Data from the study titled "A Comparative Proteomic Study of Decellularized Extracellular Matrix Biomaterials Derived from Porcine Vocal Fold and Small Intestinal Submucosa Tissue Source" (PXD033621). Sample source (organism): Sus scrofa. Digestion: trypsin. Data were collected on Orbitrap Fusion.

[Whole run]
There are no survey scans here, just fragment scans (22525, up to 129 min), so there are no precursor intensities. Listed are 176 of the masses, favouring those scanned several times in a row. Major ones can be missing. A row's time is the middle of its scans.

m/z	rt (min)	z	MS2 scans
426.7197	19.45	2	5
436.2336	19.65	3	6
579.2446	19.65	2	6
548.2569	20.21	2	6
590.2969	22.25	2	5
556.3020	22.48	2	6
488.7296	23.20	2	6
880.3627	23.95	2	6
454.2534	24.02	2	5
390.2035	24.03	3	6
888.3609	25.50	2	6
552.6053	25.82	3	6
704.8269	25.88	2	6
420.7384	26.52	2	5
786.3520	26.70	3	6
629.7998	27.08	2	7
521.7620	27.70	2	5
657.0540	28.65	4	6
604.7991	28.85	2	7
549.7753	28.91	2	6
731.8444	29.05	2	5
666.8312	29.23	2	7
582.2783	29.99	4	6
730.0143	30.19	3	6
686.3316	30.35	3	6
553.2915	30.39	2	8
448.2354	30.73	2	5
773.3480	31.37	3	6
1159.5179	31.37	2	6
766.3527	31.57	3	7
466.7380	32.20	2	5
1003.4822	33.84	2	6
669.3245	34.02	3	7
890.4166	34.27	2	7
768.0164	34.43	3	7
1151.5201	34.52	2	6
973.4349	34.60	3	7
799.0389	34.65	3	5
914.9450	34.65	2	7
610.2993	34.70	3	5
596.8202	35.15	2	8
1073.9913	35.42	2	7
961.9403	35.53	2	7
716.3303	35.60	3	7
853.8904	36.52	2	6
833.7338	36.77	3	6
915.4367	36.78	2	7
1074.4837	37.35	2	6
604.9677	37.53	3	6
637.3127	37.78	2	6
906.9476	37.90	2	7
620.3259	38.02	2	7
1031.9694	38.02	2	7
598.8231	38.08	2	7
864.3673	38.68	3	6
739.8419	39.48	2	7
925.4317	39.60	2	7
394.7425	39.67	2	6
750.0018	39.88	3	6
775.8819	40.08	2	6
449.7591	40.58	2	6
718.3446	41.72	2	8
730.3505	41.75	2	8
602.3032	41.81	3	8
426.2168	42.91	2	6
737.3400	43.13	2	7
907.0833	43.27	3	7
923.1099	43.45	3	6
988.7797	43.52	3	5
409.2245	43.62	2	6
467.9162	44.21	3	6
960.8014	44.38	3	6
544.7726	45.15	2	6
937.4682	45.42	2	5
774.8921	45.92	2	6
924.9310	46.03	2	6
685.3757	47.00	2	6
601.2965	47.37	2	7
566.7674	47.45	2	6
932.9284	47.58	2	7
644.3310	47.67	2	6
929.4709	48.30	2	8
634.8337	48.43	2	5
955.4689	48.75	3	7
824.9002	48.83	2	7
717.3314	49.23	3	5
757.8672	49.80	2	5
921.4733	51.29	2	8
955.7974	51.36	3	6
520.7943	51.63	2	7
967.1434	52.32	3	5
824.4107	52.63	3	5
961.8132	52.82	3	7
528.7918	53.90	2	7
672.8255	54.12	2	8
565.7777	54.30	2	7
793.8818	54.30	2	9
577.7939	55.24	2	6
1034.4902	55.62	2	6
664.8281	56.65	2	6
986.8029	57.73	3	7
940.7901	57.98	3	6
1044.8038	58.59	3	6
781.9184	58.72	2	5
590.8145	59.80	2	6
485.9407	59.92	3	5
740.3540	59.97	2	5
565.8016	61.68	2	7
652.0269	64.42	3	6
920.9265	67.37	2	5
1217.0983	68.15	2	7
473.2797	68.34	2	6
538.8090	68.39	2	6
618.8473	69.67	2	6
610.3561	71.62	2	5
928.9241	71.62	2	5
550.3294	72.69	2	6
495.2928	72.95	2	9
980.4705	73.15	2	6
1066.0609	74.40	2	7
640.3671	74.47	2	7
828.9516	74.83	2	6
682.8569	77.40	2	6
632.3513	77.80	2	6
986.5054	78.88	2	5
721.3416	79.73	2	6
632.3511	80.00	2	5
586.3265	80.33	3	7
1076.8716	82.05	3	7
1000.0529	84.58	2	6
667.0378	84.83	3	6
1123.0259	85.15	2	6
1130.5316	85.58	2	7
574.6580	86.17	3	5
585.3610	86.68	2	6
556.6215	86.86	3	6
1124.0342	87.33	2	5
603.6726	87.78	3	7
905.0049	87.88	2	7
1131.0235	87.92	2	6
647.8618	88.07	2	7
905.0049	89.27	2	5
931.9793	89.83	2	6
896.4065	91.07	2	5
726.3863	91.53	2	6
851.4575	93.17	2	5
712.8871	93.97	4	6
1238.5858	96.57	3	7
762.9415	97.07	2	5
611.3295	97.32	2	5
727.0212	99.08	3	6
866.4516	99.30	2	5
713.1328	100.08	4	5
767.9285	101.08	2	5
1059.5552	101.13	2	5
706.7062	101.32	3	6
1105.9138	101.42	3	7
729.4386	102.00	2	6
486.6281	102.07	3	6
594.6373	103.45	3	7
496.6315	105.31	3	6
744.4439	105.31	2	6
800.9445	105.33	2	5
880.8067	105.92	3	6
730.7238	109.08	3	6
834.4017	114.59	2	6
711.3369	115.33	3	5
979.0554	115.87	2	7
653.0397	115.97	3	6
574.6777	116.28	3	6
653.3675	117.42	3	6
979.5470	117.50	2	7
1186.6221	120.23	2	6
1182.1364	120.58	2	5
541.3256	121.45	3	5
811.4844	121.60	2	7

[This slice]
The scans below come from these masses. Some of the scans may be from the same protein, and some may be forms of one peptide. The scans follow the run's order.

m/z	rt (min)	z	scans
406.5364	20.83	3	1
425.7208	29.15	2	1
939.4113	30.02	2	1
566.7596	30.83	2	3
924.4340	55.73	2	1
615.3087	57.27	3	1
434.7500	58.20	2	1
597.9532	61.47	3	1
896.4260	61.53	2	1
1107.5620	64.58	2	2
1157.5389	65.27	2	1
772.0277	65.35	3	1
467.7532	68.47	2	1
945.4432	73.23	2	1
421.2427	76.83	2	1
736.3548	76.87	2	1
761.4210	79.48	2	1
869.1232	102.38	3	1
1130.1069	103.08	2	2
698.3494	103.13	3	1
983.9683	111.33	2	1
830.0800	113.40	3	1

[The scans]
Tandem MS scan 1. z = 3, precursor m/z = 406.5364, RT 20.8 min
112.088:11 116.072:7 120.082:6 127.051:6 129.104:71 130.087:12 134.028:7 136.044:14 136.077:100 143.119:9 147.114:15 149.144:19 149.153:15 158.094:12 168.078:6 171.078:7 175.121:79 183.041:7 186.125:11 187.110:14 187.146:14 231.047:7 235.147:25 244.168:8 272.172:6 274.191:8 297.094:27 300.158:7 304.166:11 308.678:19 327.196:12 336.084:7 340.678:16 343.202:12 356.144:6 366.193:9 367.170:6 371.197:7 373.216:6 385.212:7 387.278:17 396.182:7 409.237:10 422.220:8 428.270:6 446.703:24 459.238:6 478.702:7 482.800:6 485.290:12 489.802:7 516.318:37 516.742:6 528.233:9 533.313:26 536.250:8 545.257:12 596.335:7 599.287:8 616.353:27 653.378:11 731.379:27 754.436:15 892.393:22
Peak labels: y1 175.121 | y2 274.191 | y3 387.278 | y4 516.318 | y5 653.378 | y5(2+) 327.196 | y6 754.436 | y7(2+) 459.238 | y8(2+) 516.742 | y9(2+) 545.257 | b2 186.125 | y1-NH3 158.094 | y9-H2O(2+) 536.250 | immonium R-NH3 112.088
Best match: KGDM(diox)THELVR - 90%
From: Tensin 1 (A0A8D1EGZ7)

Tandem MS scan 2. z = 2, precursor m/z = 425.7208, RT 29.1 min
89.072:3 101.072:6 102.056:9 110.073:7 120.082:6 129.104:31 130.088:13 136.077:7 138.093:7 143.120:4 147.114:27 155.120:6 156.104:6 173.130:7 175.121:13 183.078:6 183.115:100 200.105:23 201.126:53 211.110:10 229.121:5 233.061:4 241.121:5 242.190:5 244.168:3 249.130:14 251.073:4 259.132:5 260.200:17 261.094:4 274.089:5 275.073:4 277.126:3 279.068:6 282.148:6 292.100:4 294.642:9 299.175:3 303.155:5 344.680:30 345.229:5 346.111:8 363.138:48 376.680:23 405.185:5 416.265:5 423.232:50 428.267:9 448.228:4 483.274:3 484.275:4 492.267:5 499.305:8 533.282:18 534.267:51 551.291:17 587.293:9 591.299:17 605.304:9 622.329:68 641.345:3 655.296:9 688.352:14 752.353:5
Peak labels: y1 147.114 | y2 260.200 | y3 423.232 | y4 551.291 | y5 622.329 | b2 229.121 | y1-H2O 129.104 | y1-NH3 130.088 | y2-H2O 242.190 | y4-H2O 533.282 | y4-NH3 534.267 | y5-NH3 605.304 | y5-NH3(2+) 303.155 | b2-H2O 211.110 | b3-H2O 282.148 | a1 102.056 | a2 201.126 | internal-VAQ 299.175 | internal-AQM(diox) 363.138 | internal-QM(diox)L 405.185 | immonium Q 101.072
Best match: EVAQM(diox)LK - 90%
From: Tensin 1 (A0A8D1EGZ7)

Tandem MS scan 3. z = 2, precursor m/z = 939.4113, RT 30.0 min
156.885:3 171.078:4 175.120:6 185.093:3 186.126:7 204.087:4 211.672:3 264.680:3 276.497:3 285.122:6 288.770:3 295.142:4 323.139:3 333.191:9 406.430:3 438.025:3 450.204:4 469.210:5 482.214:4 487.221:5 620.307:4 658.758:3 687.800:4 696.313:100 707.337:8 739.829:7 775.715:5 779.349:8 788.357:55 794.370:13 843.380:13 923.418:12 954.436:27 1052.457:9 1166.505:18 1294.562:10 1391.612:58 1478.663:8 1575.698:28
Peak labels: y1 175.120 | y3 333.191 | y6 620.307 | y7 707.337 | y8 794.370 | y9 923.418 | y10 1052.457 | y11 1166.505 | y13 1294.562 | y14 1391.612 | y14(2+) 696.313 | y15 1478.663 | y15(2+) 739.829 | y16 1575.698 | y16(2+) 788.357 | b5 487.221 | y14-NH3(2+) 687.800 | y16-H2O(2+) 779.349 | y17-H2O(2+) 843.380 | b3-H2O 285.122 | b5-H2O 469.210 | internal-PS 185.093
Best match: SSQPSPGANEESSATDSAR - 99%
From: General vesicular transport factor p115 (A0A480JSR1)

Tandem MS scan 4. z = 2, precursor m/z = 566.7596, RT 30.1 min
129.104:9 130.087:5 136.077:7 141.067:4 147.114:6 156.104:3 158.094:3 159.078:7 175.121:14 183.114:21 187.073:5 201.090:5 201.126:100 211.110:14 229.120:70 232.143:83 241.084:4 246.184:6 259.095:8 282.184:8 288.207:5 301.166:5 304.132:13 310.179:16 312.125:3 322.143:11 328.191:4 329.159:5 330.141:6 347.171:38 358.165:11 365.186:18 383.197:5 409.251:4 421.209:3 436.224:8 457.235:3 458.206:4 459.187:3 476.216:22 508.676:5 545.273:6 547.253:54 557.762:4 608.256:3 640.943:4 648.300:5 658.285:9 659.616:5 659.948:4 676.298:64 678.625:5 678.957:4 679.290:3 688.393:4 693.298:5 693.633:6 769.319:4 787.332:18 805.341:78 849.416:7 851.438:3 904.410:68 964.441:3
Peak labels: no ion series assigned
Best match: no reliable match

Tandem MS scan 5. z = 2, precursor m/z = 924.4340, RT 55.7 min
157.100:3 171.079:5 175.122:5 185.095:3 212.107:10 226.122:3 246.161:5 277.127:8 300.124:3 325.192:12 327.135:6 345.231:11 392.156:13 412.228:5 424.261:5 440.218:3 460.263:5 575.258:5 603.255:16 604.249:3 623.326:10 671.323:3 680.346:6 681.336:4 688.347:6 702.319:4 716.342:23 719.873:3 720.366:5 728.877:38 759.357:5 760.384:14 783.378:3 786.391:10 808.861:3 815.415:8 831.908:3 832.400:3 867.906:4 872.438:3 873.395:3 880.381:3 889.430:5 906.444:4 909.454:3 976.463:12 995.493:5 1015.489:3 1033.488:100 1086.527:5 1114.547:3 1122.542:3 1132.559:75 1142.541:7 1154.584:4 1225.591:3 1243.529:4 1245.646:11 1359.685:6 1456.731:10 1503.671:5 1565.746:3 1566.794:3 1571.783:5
Peak labels: y1 175.122 | y2 246.161 | y3 345.231 | y4 460.263 | y5 623.326 | y6 760.384 | y7 889.430 | y8 976.463 | y9 1033.488 | y10 1132.559 | y11 1245.646 | y12 1359.685 | y12(2+) 680.346 | y13 1456.731 | y13(2+) 728.877 | y14 1571.783 | y14(2+) 786.391 | y15(2+) 867.906 | b2 277.127 | b3 392.156 | b5 603.255 | b6 716.342 | b7 815.415 | b8 872.438 | b13 1503.671 | y10-H2O 1114.547 | y13-H2O(2+) 719.873 | y13-NH3(2+) 720.366 | a5 575.258 | a6 688.347 | internal-VG 157.100 | internal-PN 212.107 | internal-PNI 325.192 | internal-DPN 327.135 | internal-PNIV 424.261
Best match: IM(diox)DPNIVGSEHYDVAR - 90%
From: ATP synthase subunit beta (ATP5F1B, K7GLT8)

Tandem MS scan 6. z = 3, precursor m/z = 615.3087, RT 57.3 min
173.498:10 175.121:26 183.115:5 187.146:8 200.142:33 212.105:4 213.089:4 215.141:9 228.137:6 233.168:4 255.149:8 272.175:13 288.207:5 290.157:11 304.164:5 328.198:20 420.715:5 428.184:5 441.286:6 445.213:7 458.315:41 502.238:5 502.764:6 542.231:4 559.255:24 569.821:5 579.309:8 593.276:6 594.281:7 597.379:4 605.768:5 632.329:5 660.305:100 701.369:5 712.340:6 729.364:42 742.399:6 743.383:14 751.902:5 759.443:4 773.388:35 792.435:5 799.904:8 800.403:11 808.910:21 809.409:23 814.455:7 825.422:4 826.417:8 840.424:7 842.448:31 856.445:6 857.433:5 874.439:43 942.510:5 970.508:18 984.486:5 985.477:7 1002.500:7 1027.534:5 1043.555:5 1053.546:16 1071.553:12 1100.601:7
Peak labels: no ion series assigned
Best match: no reliable match

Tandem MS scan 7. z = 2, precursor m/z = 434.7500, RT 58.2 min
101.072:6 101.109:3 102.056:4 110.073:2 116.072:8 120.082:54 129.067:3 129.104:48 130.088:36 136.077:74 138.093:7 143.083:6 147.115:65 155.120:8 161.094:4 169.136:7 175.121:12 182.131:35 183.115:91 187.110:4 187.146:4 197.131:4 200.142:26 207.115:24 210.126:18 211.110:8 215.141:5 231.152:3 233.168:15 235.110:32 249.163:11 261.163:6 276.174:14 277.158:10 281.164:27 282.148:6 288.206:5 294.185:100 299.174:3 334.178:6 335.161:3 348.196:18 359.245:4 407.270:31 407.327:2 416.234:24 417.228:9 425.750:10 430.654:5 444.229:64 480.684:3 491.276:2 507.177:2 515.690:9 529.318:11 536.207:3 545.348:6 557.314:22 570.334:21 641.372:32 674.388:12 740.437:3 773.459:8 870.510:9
Peak labels: y1 147.115 | y2 294.185 | y3 407.270 | y4 570.334 | y5 641.372 | y6 740.437 | b3 299.174 | y1-H2O 129.104 | y1-NH3 130.088 | y2-H2O 276.174 | y2-NH3 277.158 | b2-H2O 210.126 | b2-NH3 211.110 | b3-H2O 281.164 | b3-NH3 282.148 | b4-H2O 444.229 | b5-H2O 557.314 | a1 101.072 | a2 200.142 | precursor-H2O(2+) 425.750 | internal-AY-CO 207.115 | internal-IF-CO 233.168 | internal-AY 235.110 | internal-IF 261.163 | internal-VAY 334.178 | internal-AYI 348.196 | immonium K 101.109 | immonium F 120.082 | immonium Y 136.077
Best match: QVAYIFK - 99%
From: Adenylyl cyclase-associated protein (A0A480VUQ3)

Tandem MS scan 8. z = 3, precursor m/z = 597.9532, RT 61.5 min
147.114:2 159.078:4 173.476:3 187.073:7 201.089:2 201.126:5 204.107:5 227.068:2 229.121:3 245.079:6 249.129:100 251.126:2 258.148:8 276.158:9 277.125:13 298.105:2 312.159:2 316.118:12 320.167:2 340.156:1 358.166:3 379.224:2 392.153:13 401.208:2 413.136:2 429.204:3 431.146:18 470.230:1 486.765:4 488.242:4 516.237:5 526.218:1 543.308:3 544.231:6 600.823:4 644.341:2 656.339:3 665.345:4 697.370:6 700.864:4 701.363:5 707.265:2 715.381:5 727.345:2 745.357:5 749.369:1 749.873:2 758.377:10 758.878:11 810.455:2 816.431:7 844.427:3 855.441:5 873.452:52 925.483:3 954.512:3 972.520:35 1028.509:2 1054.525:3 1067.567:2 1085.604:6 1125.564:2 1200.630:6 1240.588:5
Peak labels: y1 147.114 | y2 276.158 | y4 488.242 | y5 644.341 | y6 715.381 | y7 816.431 | y8 873.452 | y9 972.520 | y9(2+) 486.765 | y10 1085.604 | y10(2+) 543.308 | y11 1200.630 | y11(2+) 600.823 | y12(2+) 665.345 | y13(2+) 700.864 | y14(2+) 758.377 | b2 277.125 | b3 392.153 | b6 707.265 | y2-H2O 258.148 | y4-H2O 470.230 | y6-H2O 697.370 | y8-H2O 855.441 | y9-H2O 954.512 | y12-H2O(2+) 656.339 | y14-H2O(2+) 749.369 | y14-NH3(2+) 749.873 | a2 249.129 | internal-GT 159.078 | internal-DA 187.073 | internal-AE 201.089 | internal-LD-CO 201.126 | internal-ED-H2O 227.068 | internal-LD 229.121 | internal-ED 245.079 | internal-DAE-H2O 298.105 | internal-DAE 316.118 | internal-EDI-H2O 340.156 | internal-EDI 358.166 | internal-LDAE 429.204 | internal-DAED 431.146 | y13(2+) 13C 701.363 | y14(2+) 13C 758.878
Best match: M(diox)LDAEDIVGTARPDEK - 85%
From: Alpha-actinin-4 isoform 1 (A0A481CHK3)

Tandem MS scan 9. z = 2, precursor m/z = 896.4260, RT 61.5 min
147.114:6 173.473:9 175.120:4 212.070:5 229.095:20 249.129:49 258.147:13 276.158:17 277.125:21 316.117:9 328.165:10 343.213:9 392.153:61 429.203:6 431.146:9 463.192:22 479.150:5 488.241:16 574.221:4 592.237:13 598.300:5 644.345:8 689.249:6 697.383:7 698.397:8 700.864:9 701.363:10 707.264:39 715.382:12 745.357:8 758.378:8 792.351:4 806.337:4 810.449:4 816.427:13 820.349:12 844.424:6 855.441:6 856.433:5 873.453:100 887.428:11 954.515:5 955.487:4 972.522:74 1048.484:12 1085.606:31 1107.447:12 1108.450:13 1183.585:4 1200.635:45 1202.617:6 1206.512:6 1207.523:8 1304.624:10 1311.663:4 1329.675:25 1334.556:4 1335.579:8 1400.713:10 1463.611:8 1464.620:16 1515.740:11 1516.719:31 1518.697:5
Same neutral mass as scan 8, in a different charge state and at about the same time. Shared peaks include that scan's y6, y7, y8, y9, y10, y11, y13(2+) and y14(2+).
Peak labels: y1 147.114 | y2 276.158 | y4 488.241 | y5 644.345 | y6 715.382 | y7 816.427 | y8 873.453 | y9 972.522 | y10 1085.606 | y11 1200.635 | y12 1329.675 | y13 1400.713 | y13(2+) 700.864 | y14 1515.740 | y14(2+) 758.378 | b2 277.125 | b3 392.153 | b4 463.192 | b5 592.237 | b6 707.264 | b7 820.349 | b12 1304.624 | b14 1516.719 | y2-H2O 258.147 | y8-H2O 855.441 | y8-NH3 856.433 | y9-H2O 954.515 | y9-NH3 955.487 | y12-H2O 1311.663 | b5-H2O 574.221 | b6-H2O 689.249 | a2 249.129 | a7 792.351 | precursor-H2O(2+) 887.428 | internal-DAE 316.117 | internal-LDAE 429.203 | internal-DAED 431.146 | y13(2+) 13C 701.363
Best match: M(diox)LDAEDIVGTARPDEK - 90%
From: Alpha-actinin-4 isoform 1 (A0A481CHK3)

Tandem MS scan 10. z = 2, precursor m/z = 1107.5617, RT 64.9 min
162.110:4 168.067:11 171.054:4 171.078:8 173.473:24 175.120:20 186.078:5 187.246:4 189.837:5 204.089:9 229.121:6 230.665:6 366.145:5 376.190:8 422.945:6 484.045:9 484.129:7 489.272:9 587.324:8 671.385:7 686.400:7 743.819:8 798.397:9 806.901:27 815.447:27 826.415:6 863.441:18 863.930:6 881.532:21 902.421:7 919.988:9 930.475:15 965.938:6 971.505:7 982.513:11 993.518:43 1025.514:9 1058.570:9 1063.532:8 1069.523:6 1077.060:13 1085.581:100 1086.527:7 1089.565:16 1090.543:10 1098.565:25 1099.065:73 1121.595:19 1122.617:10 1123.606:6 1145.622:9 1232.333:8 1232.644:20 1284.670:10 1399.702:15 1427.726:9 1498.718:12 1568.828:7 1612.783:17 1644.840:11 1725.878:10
Peak labels: no ion series assigned
Best match: unknown

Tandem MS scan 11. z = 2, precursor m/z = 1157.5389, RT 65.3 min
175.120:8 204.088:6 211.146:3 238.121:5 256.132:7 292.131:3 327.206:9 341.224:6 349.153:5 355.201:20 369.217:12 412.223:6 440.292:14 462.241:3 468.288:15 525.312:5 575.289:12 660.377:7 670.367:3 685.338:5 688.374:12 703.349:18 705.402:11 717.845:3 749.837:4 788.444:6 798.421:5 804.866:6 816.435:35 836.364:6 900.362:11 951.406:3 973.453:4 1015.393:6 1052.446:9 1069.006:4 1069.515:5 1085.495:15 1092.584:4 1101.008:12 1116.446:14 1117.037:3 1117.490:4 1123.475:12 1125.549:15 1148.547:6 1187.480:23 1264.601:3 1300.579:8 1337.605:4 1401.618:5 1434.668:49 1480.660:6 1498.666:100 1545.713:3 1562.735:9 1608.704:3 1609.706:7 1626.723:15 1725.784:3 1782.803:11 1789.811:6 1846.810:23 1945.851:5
Peak labels: y1 175.120 | y7 900.362 | y8 1015.393 | y9 1116.446 | y10 1187.480 | y11 1300.579 | y12 1401.618 | y13 1498.666 | y13(2+) 749.837 | y14 1626.723 | y15 1789.811 | y16 1846.810 | y17(2+) 973.453 | y20(2+) 1101.008 | b2 211.146 | b4 369.217 | b5 468.288 | b6 525.312 | b7 688.374 | b8 816.435 | y7-CH4SO 836.364 | y9-CH4SO 1052.446 | y10-CH4SO 1123.475 | y13-CH4SO 1434.668 | y13-H2O 1480.660 | y14-CH4SO 1562.735 | y14-H2O 1608.704 | y14-NH3 1609.706 | y14-H2O(2+) 804.866 | y15-CH4SO 1725.784 | y20-CH4SO(2+) 1069.006 | b7-H2O 670.367 | b8-H2O 798.421 | a4 341.224 | a5 440.292 | a7 660.377 | a8 788.444 | precursor-CH4SO(2+) 1125.549 | precursor-H2O(2+) 1148.547 | internal-PSA-H2O 238.121 | internal-PSA 256.132 | internal-YQ 292.131 | internal-GYQ 349.153 | internal-PSAV 355.201 | internal-PSAVG 412.223 | internal-PSAVGY 575.289 | y20-CH4SO(2+) 13C 1069.515
Best match: IPSAVGYQPTLATDM(diox)GTM(ox)QER - 85%
From: ATP synthase subunit beta (ATP5F1B, K7GLT8)

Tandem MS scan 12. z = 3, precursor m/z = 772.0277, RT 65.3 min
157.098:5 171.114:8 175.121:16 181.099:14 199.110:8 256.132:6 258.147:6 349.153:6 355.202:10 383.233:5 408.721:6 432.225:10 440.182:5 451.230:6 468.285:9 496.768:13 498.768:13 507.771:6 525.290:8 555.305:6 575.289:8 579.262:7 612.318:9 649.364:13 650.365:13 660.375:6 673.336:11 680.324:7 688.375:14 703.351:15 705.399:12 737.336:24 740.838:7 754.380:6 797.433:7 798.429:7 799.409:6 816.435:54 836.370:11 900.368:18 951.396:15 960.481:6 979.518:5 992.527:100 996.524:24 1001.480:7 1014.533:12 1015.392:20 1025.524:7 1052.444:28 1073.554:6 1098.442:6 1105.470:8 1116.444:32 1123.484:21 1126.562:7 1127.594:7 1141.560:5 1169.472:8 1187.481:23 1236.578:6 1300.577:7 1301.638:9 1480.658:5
Same neutral mass as scan 11, in a different charge state and at about the same time. Recurring here: that scan's b7, b8, y1, y7, y8, y9, y10 and y11.
Peak labels: y1 175.121 | y3 432.225 | y4 579.262 | y6 737.336 | y7 900.368 | y8 1015.392 | y9 1116.444 | y10 1187.481 | y11 1300.577 | b5 468.285 | b7 688.375 | b8 816.435 | b10 1014.533 | y6-CH4SO 673.336 | y7-CH4SO 836.370 | y8-CH4SO 951.396 | y9-CH4SO 1052.444 | y9-H2O 1098.442 | y10-CH4SO 1123.484 | y10-H2O 1169.472 | y13-H2O 1480.658 | y13-H2O(2+) 740.838 | b8-H2O 798.429 | b8-NH3 799.409 | b10-H2O 996.524 | a7 660.375 | internal-PSA 256.132 | internal-SAV 258.147 | internal-GYQ 349.153 | internal-PSAV 355.202 | internal-PTLA 383.233 | internal-PSAVGY 575.289
Best match: IPSAVGYQPTLATDM(diox)GTM(ox)QER - 90%
From: ATP synthase subunit beta (ATP5F1B, K7GLT8)

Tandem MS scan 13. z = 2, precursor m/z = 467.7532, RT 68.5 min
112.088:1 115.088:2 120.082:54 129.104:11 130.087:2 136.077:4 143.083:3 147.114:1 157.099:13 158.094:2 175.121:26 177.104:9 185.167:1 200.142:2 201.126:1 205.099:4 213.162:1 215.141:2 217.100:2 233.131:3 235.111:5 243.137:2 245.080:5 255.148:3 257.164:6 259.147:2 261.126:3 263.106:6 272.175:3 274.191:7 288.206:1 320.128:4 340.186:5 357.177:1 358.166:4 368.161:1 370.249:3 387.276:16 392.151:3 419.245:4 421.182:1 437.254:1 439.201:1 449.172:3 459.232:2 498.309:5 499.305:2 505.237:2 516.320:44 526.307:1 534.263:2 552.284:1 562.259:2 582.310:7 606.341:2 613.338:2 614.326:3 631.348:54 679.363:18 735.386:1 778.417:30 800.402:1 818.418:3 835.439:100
Peak labels: y1 175.121 | y2 274.191 | y3 387.276 | y4 516.320 | y5 631.348 | y6 778.417 | y7 835.439 | b2 157.099 | y1-NH3 158.094 | y2-NH3 257.164 | y3-NH3 370.249 | y4-H2O 498.309 | y5-H2O 613.338 | y5-NH3 614.326 | y7-NH3 818.418 | a2 129.104 | internal-GF-CO 177.104 | internal-LV-CO 185.167 | internal-GF 205.099 | internal-LV 213.162 | internal-EL-CO 215.141 | internal-FD-CO 235.111 | internal-EL 243.137 | internal-DE 245.080 | internal-FD 263.106 | internal-GFD 320.128 | internal-DEL 358.166 | internal-FDE 392.151 | internal-GFDE 449.172 | internal-FDEL 505.237 | immonium R-NH3 112.088 | immonium F 120.082
Best match: VGFDELVR - 99%
From: GDP-mannose 4,6 dehydratase (GMDS, A0A8D1E2F4)

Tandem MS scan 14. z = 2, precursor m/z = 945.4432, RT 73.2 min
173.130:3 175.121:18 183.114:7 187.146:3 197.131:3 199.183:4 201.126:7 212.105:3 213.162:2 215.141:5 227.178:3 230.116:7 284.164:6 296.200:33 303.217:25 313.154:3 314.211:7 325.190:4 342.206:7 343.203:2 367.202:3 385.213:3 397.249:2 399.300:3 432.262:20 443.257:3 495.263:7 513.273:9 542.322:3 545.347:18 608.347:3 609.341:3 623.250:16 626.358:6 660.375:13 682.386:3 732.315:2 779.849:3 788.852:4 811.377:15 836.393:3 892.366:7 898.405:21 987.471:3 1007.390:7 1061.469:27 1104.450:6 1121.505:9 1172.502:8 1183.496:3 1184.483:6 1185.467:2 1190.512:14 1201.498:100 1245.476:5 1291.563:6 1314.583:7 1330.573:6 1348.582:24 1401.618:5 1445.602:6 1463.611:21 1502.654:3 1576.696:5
Peak labels: y1 175.121 | y2 303.217 | y3 432.262 | y4 545.347 | y5 660.375 | y6 811.377 | y7 898.405 | y8 1061.469 | y9 1190.512 | y10 1291.563 | y11 1348.582 | y12 1463.611 | y12(2+) 732.315 | y13 1576.696 | y13(2+) 788.852 | b2 201.126 | b3 314.211 | b5 542.322 | y9-H2O 1172.502 | y11-H2O 1330.573 | y12-H2O 1445.602 | y13-H2O(2+) 779.849 | y14-H2O(2+) 836.393 | b2-H2O 183.114 | b3-H2O 296.200 | b7-H2O 682.386 | a2 173.130 | internal-TL-CO 187.146 | internal-TL-H2O 197.131 | internal-LL-CO 199.183 | internal-TL 215.141 | internal-LL 227.178 | internal-LLD 342.206 | internal-TLLD 443.257
Best match: VTLLDGTEYSC(triox)DLEKR - 90%
From: Protein 4.1 (EPB41L2, A0A8D1ZM33)

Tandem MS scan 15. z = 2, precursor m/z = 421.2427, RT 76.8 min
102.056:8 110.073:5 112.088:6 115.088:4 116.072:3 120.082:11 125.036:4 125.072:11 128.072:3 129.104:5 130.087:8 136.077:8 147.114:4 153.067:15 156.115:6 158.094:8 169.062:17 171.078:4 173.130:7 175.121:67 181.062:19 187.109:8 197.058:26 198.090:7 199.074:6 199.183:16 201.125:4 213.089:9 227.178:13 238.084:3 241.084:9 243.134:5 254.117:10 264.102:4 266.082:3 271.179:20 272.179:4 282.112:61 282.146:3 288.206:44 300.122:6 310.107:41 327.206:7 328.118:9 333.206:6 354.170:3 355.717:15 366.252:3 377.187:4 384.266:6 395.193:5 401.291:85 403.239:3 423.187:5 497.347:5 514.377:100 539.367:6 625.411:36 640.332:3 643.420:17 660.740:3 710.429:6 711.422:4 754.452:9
Peak labels: y1 175.121 | y2 288.206 | y3 401.291 | y4 514.377 | b2 241.084 | b3 328.118 | y1-NH3 158.094 | y2-NH3 271.179 | y3-NH3 384.266 | y4-NH3 497.347 | b3-H2O 310.107 | b4-H2O 423.187 | a2 213.089 | a3 300.122 | internal-SL-CO 173.130 | internal-LL-CO 199.183 | internal-SL 201.125 | internal-LL 227.178 | immonium R-NH3 112.088
Best match: (fo)-DPSLLLR - 85%
From: Bone morphogenetic protein 15 (BMP15, A0A4X1SUJ1)

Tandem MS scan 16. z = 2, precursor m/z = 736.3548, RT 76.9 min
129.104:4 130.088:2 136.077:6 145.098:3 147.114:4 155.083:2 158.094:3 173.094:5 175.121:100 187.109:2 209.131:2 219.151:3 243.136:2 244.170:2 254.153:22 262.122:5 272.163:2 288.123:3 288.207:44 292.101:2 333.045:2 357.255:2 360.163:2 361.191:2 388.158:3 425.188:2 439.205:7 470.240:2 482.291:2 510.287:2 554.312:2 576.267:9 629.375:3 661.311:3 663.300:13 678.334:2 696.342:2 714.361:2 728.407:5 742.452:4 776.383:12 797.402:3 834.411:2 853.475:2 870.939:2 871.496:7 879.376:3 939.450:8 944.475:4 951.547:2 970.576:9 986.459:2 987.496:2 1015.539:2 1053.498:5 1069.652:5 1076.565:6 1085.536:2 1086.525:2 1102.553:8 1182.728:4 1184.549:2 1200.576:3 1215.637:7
Peak labels: no ion series assigned
Best match: no confident match

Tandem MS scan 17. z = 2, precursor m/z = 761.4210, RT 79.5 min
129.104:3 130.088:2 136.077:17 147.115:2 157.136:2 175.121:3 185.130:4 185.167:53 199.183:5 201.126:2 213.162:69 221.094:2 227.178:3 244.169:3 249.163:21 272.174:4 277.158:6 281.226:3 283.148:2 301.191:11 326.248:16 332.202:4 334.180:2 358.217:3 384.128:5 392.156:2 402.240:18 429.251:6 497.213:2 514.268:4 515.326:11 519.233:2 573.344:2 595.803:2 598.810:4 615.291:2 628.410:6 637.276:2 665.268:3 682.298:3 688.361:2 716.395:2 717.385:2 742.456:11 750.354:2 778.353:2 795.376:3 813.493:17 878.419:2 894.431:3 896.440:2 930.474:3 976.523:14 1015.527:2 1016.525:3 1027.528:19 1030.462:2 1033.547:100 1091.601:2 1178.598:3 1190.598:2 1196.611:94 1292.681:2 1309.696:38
Peak labels: y1 147.115 | y2 244.169 | y3 301.191 | y4 402.240 | y5 515.326 | y6 628.410 | y7 742.456 | y8 813.493 | y9 976.523 | y10 1033.547 | y11 1196.611 | y11(2+) 598.810 | y12 1309.696 | b2 213.162 | b3 326.248 | y1-H2O 129.104 | y1-NH3 130.088 | y10-H2O 1015.527 | y10-NH3 1016.525 | y11-H2O 1178.598 | y12-NH3 1292.681 | a2 185.167 | internal-II-CO 199.183 | internal-YG 221.094 | internal-II 227.178 | internal-IY-CO 249.163 | internal-IY 277.158 | internal-IYG 334.180 | internal-YGM(diox) 384.128 | internal-IYGM(diox) 497.213 | immonium Y 136.077
Best match: VIIYGM(diox)ANLLTGPK - 90%
From: Synaptic vesicle membrane protein VAT-1 homolog (VAT1, A0A8D0YLH0)

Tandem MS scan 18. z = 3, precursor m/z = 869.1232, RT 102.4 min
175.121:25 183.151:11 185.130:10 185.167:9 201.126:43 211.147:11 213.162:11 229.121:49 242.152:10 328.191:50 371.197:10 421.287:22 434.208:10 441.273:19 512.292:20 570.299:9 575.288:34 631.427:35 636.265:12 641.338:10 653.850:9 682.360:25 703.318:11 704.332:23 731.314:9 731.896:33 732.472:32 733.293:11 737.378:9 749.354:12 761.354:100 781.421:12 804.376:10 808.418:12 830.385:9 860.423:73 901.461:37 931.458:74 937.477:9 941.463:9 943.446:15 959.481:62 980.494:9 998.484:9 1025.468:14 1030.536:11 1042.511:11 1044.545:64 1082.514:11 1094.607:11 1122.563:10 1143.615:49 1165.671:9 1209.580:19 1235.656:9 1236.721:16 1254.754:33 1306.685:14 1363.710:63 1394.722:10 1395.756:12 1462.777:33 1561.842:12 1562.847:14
Peak labels: y1 175.121 | y5 575.288 | y6 704.332 | y7 761.354 | y8 860.423 | y9 931.458 | y10 1044.545 | y11 1143.615 | b2 211.147 | b4 421.287 | b6 631.427 | b7 732.472 | b12 1235.656 | b13 1306.685 | b14 1363.710 | b15 1462.777 | b16 1561.842 | a2 183.151 | internal-IA 185.130 | internal-VI-CO 185.167 | internal-VE-CO 201.126 | internal-VI 213.162 | internal-VE 229.121 | internal-ITP(ox) 328.191 | b16 13C 1562.847
Best match: LPPLPITP(ox)GM(ox)EGAGVVIAVGEGVEDR - 70%
From: Synaptic vesicle membrane protein VAT-1 homolog (VAT1, A0A8D0YLH0), if the peptide is right

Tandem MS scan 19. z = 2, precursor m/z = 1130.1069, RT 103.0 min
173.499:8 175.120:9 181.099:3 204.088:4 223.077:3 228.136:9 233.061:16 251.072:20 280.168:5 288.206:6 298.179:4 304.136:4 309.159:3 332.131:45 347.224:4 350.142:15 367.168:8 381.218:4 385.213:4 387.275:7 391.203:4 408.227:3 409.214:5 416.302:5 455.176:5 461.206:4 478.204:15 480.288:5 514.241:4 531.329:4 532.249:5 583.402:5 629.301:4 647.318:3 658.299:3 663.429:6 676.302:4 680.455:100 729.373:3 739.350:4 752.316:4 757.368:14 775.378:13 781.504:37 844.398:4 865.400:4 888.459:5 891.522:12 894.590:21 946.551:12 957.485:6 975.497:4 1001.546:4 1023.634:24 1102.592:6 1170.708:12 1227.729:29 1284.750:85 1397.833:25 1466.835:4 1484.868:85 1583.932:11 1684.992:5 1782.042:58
Peak labels: no ion series assigned
Best match: no reliable match

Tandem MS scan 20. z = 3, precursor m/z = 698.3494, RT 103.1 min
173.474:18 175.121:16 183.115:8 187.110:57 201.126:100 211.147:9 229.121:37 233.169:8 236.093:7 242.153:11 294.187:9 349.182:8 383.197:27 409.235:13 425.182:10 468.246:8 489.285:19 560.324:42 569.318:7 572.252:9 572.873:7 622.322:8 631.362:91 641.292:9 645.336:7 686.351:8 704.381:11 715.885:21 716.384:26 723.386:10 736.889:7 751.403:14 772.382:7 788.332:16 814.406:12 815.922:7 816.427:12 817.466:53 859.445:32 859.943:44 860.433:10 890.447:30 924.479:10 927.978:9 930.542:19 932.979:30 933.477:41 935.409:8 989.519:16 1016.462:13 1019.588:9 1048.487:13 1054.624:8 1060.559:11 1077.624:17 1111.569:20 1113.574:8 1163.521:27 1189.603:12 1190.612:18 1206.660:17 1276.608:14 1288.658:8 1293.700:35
Peak labels: y1 175.121 | y4 489.285 | y5 560.324 | y6 631.362 | y7 817.466 | y7(2+) 409.235 | y8 930.542 | y9 1077.624 | y10 1206.660 | y11 1293.700 | y12(2+) 715.885 | y13(2+) 751.403 | y14(2+) 815.922 | y15(2+) 859.445 | y16(2+) 932.979 | y16(3+) 622.322 | y17(2+) 989.519 | b2 229.121 | b9 1016.462 | b10 1163.521 | b11 1276.608 | a2 201.126 | internal-SEAH 425.182 | y12(2+) 13C 716.384 | y14(2+) 13C 816.427 | y15(2+) 13C 859.943 | y16(2+) 13C 933.477
Best match: DLFSEAHSEFLK(cm)AASNLR - 75%
From: Protein disulfide-isomerase (grp-58, E1CAJ5), if the peptide is right

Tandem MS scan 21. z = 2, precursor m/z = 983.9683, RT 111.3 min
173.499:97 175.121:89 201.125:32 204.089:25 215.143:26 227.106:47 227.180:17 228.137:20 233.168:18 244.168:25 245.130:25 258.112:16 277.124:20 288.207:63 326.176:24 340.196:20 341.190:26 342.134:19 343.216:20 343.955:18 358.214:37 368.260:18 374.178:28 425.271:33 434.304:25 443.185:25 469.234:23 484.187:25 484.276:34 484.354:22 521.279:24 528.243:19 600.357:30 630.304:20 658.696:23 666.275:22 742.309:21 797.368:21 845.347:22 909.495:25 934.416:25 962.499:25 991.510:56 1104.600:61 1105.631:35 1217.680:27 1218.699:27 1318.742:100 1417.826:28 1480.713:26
Peak labels: y2 244.168 | y3 358.214 | y4 521.279 | y8 991.510 | y9 1104.600 | y10 1217.680 | y11 1318.742 | y12 1417.826 | y3-NH3 341.190 | b8-H2O 845.347
Best match: N(deam)GDTC(cm)VTLLDLELYNPK - 90%
From: Prolow-density lipoprotein receptor-related protein 1 (A0A8D1AQB3)

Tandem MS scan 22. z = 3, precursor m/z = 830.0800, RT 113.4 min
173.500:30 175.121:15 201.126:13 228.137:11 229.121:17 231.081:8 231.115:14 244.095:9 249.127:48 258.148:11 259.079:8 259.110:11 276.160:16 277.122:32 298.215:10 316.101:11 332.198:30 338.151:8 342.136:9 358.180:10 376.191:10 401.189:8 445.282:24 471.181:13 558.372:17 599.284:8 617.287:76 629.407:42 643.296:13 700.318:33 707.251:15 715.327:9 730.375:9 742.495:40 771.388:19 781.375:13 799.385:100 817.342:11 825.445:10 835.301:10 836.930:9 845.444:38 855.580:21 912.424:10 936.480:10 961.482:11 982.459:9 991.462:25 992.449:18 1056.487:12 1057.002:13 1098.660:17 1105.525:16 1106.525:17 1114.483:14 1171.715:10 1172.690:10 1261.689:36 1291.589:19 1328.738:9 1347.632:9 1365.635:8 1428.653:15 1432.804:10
Peak labels: y3 332.198 | y4 445.282 | y5 558.372 | y6 629.407 | y7 742.495 | y8 855.580 | y10 1098.660 | y11 1261.689 | y15(2+) 845.444 | b3 338.151 | b6 643.296 | b7 700.318 | b8 799.385 | b11 1114.483 | b15(2+) 817.342 | y2-NH3 258.148 | y15-NH3(2+) 836.930 | b8-H2O 781.375 | a8 771.388 | internal-AGV 228.137 | internal-LIA 298.215 | internal-PC(cm)G 316.101 | internal-PC(cm)GIM(diox)D 707.251
Best match: AEHSFAGVPC(cm)GIM(diox)DQLIALLGQK - 90%
From: Galactokinase (GALK1, A0A5G2QDU1)

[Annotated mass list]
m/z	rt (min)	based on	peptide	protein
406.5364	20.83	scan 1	KGDM(diox)THELVR	Tensin 1 (A0A8D1EGZ7)
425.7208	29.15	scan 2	EVAQM(diox)LK	Tensin 1 (A0A8D1EGZ7)
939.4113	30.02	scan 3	SSQPSPGANEESSATDSAR	General vesicular transport factor p115 (A0A480JSR1)
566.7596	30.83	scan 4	not assigned	-
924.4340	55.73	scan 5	IM(diox)DPNIVGSEHYDVAR	ATP5F1B
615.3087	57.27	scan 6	not assigned	-
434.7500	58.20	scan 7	QVAYIFK	Adenylyl cyclase-associated protein (A0A480VUQ3)
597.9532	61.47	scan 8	M(diox)LDAEDIVGTARPDEK	Alpha-actinin-4 isoform 1 (A0A481CHK3)
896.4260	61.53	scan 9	M(diox)LDAEDIVGTARPDEK	Alpha-actinin-4 isoform 1 (A0A481CHK3)
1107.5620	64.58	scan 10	not assigned	-
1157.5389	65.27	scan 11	IPSAVGYQPTLATDM(diox)GTM(ox)QER	ATP5F1B
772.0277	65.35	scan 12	IPSAVGYQPTLATDM(diox)GTM(ox)QER	ATP5F1B
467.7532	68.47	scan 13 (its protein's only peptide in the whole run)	VGFDELVR	GMDS (rests on one peptide)
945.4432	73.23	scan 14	VTLLDGTEYSC(triox)DLEKR	EPB41L2
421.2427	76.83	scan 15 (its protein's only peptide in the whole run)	(fo)-DPSLLLR	BMP15 (rests on one peptide)
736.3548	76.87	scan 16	not assigned	-
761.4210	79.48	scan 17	VIIYGM(diox)ANLLTGPK	VAT1
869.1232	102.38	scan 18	LPPLPITP(ox)GM(ox)EGAGVVIAVGEGVEDR (uncertain)	VAT1, if the peptide is right
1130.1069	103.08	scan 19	not assigned	-
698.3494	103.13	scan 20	DLFSEAHSEFLK(cm)AASNLR (uncertain)	grp-58, if the peptide is right
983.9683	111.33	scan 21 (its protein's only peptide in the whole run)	N(deam)GDTC(cm)VTLLDLELYNPK	Prolow-density lipoprotein receptor-related protein 1 (A0A8D1AQB3) (rests on one peptide)
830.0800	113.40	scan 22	AEHSFAGVPC(cm)GIM(diox)DQLIALLGQK	GALK1

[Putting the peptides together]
- Scans 1 and 2: 2 peptides of Tensin 1 (A0A8D1EGZ7). These scans cover residues 274-280 and 1775-1784 of its 1994 residues.
- Scans 5, 11 and 12: 2 peptides of ATP synthase subunit beta (ATP5F1B, K7GLT8). These scans cover residues 367-387 and 449-464 of its 570 residues.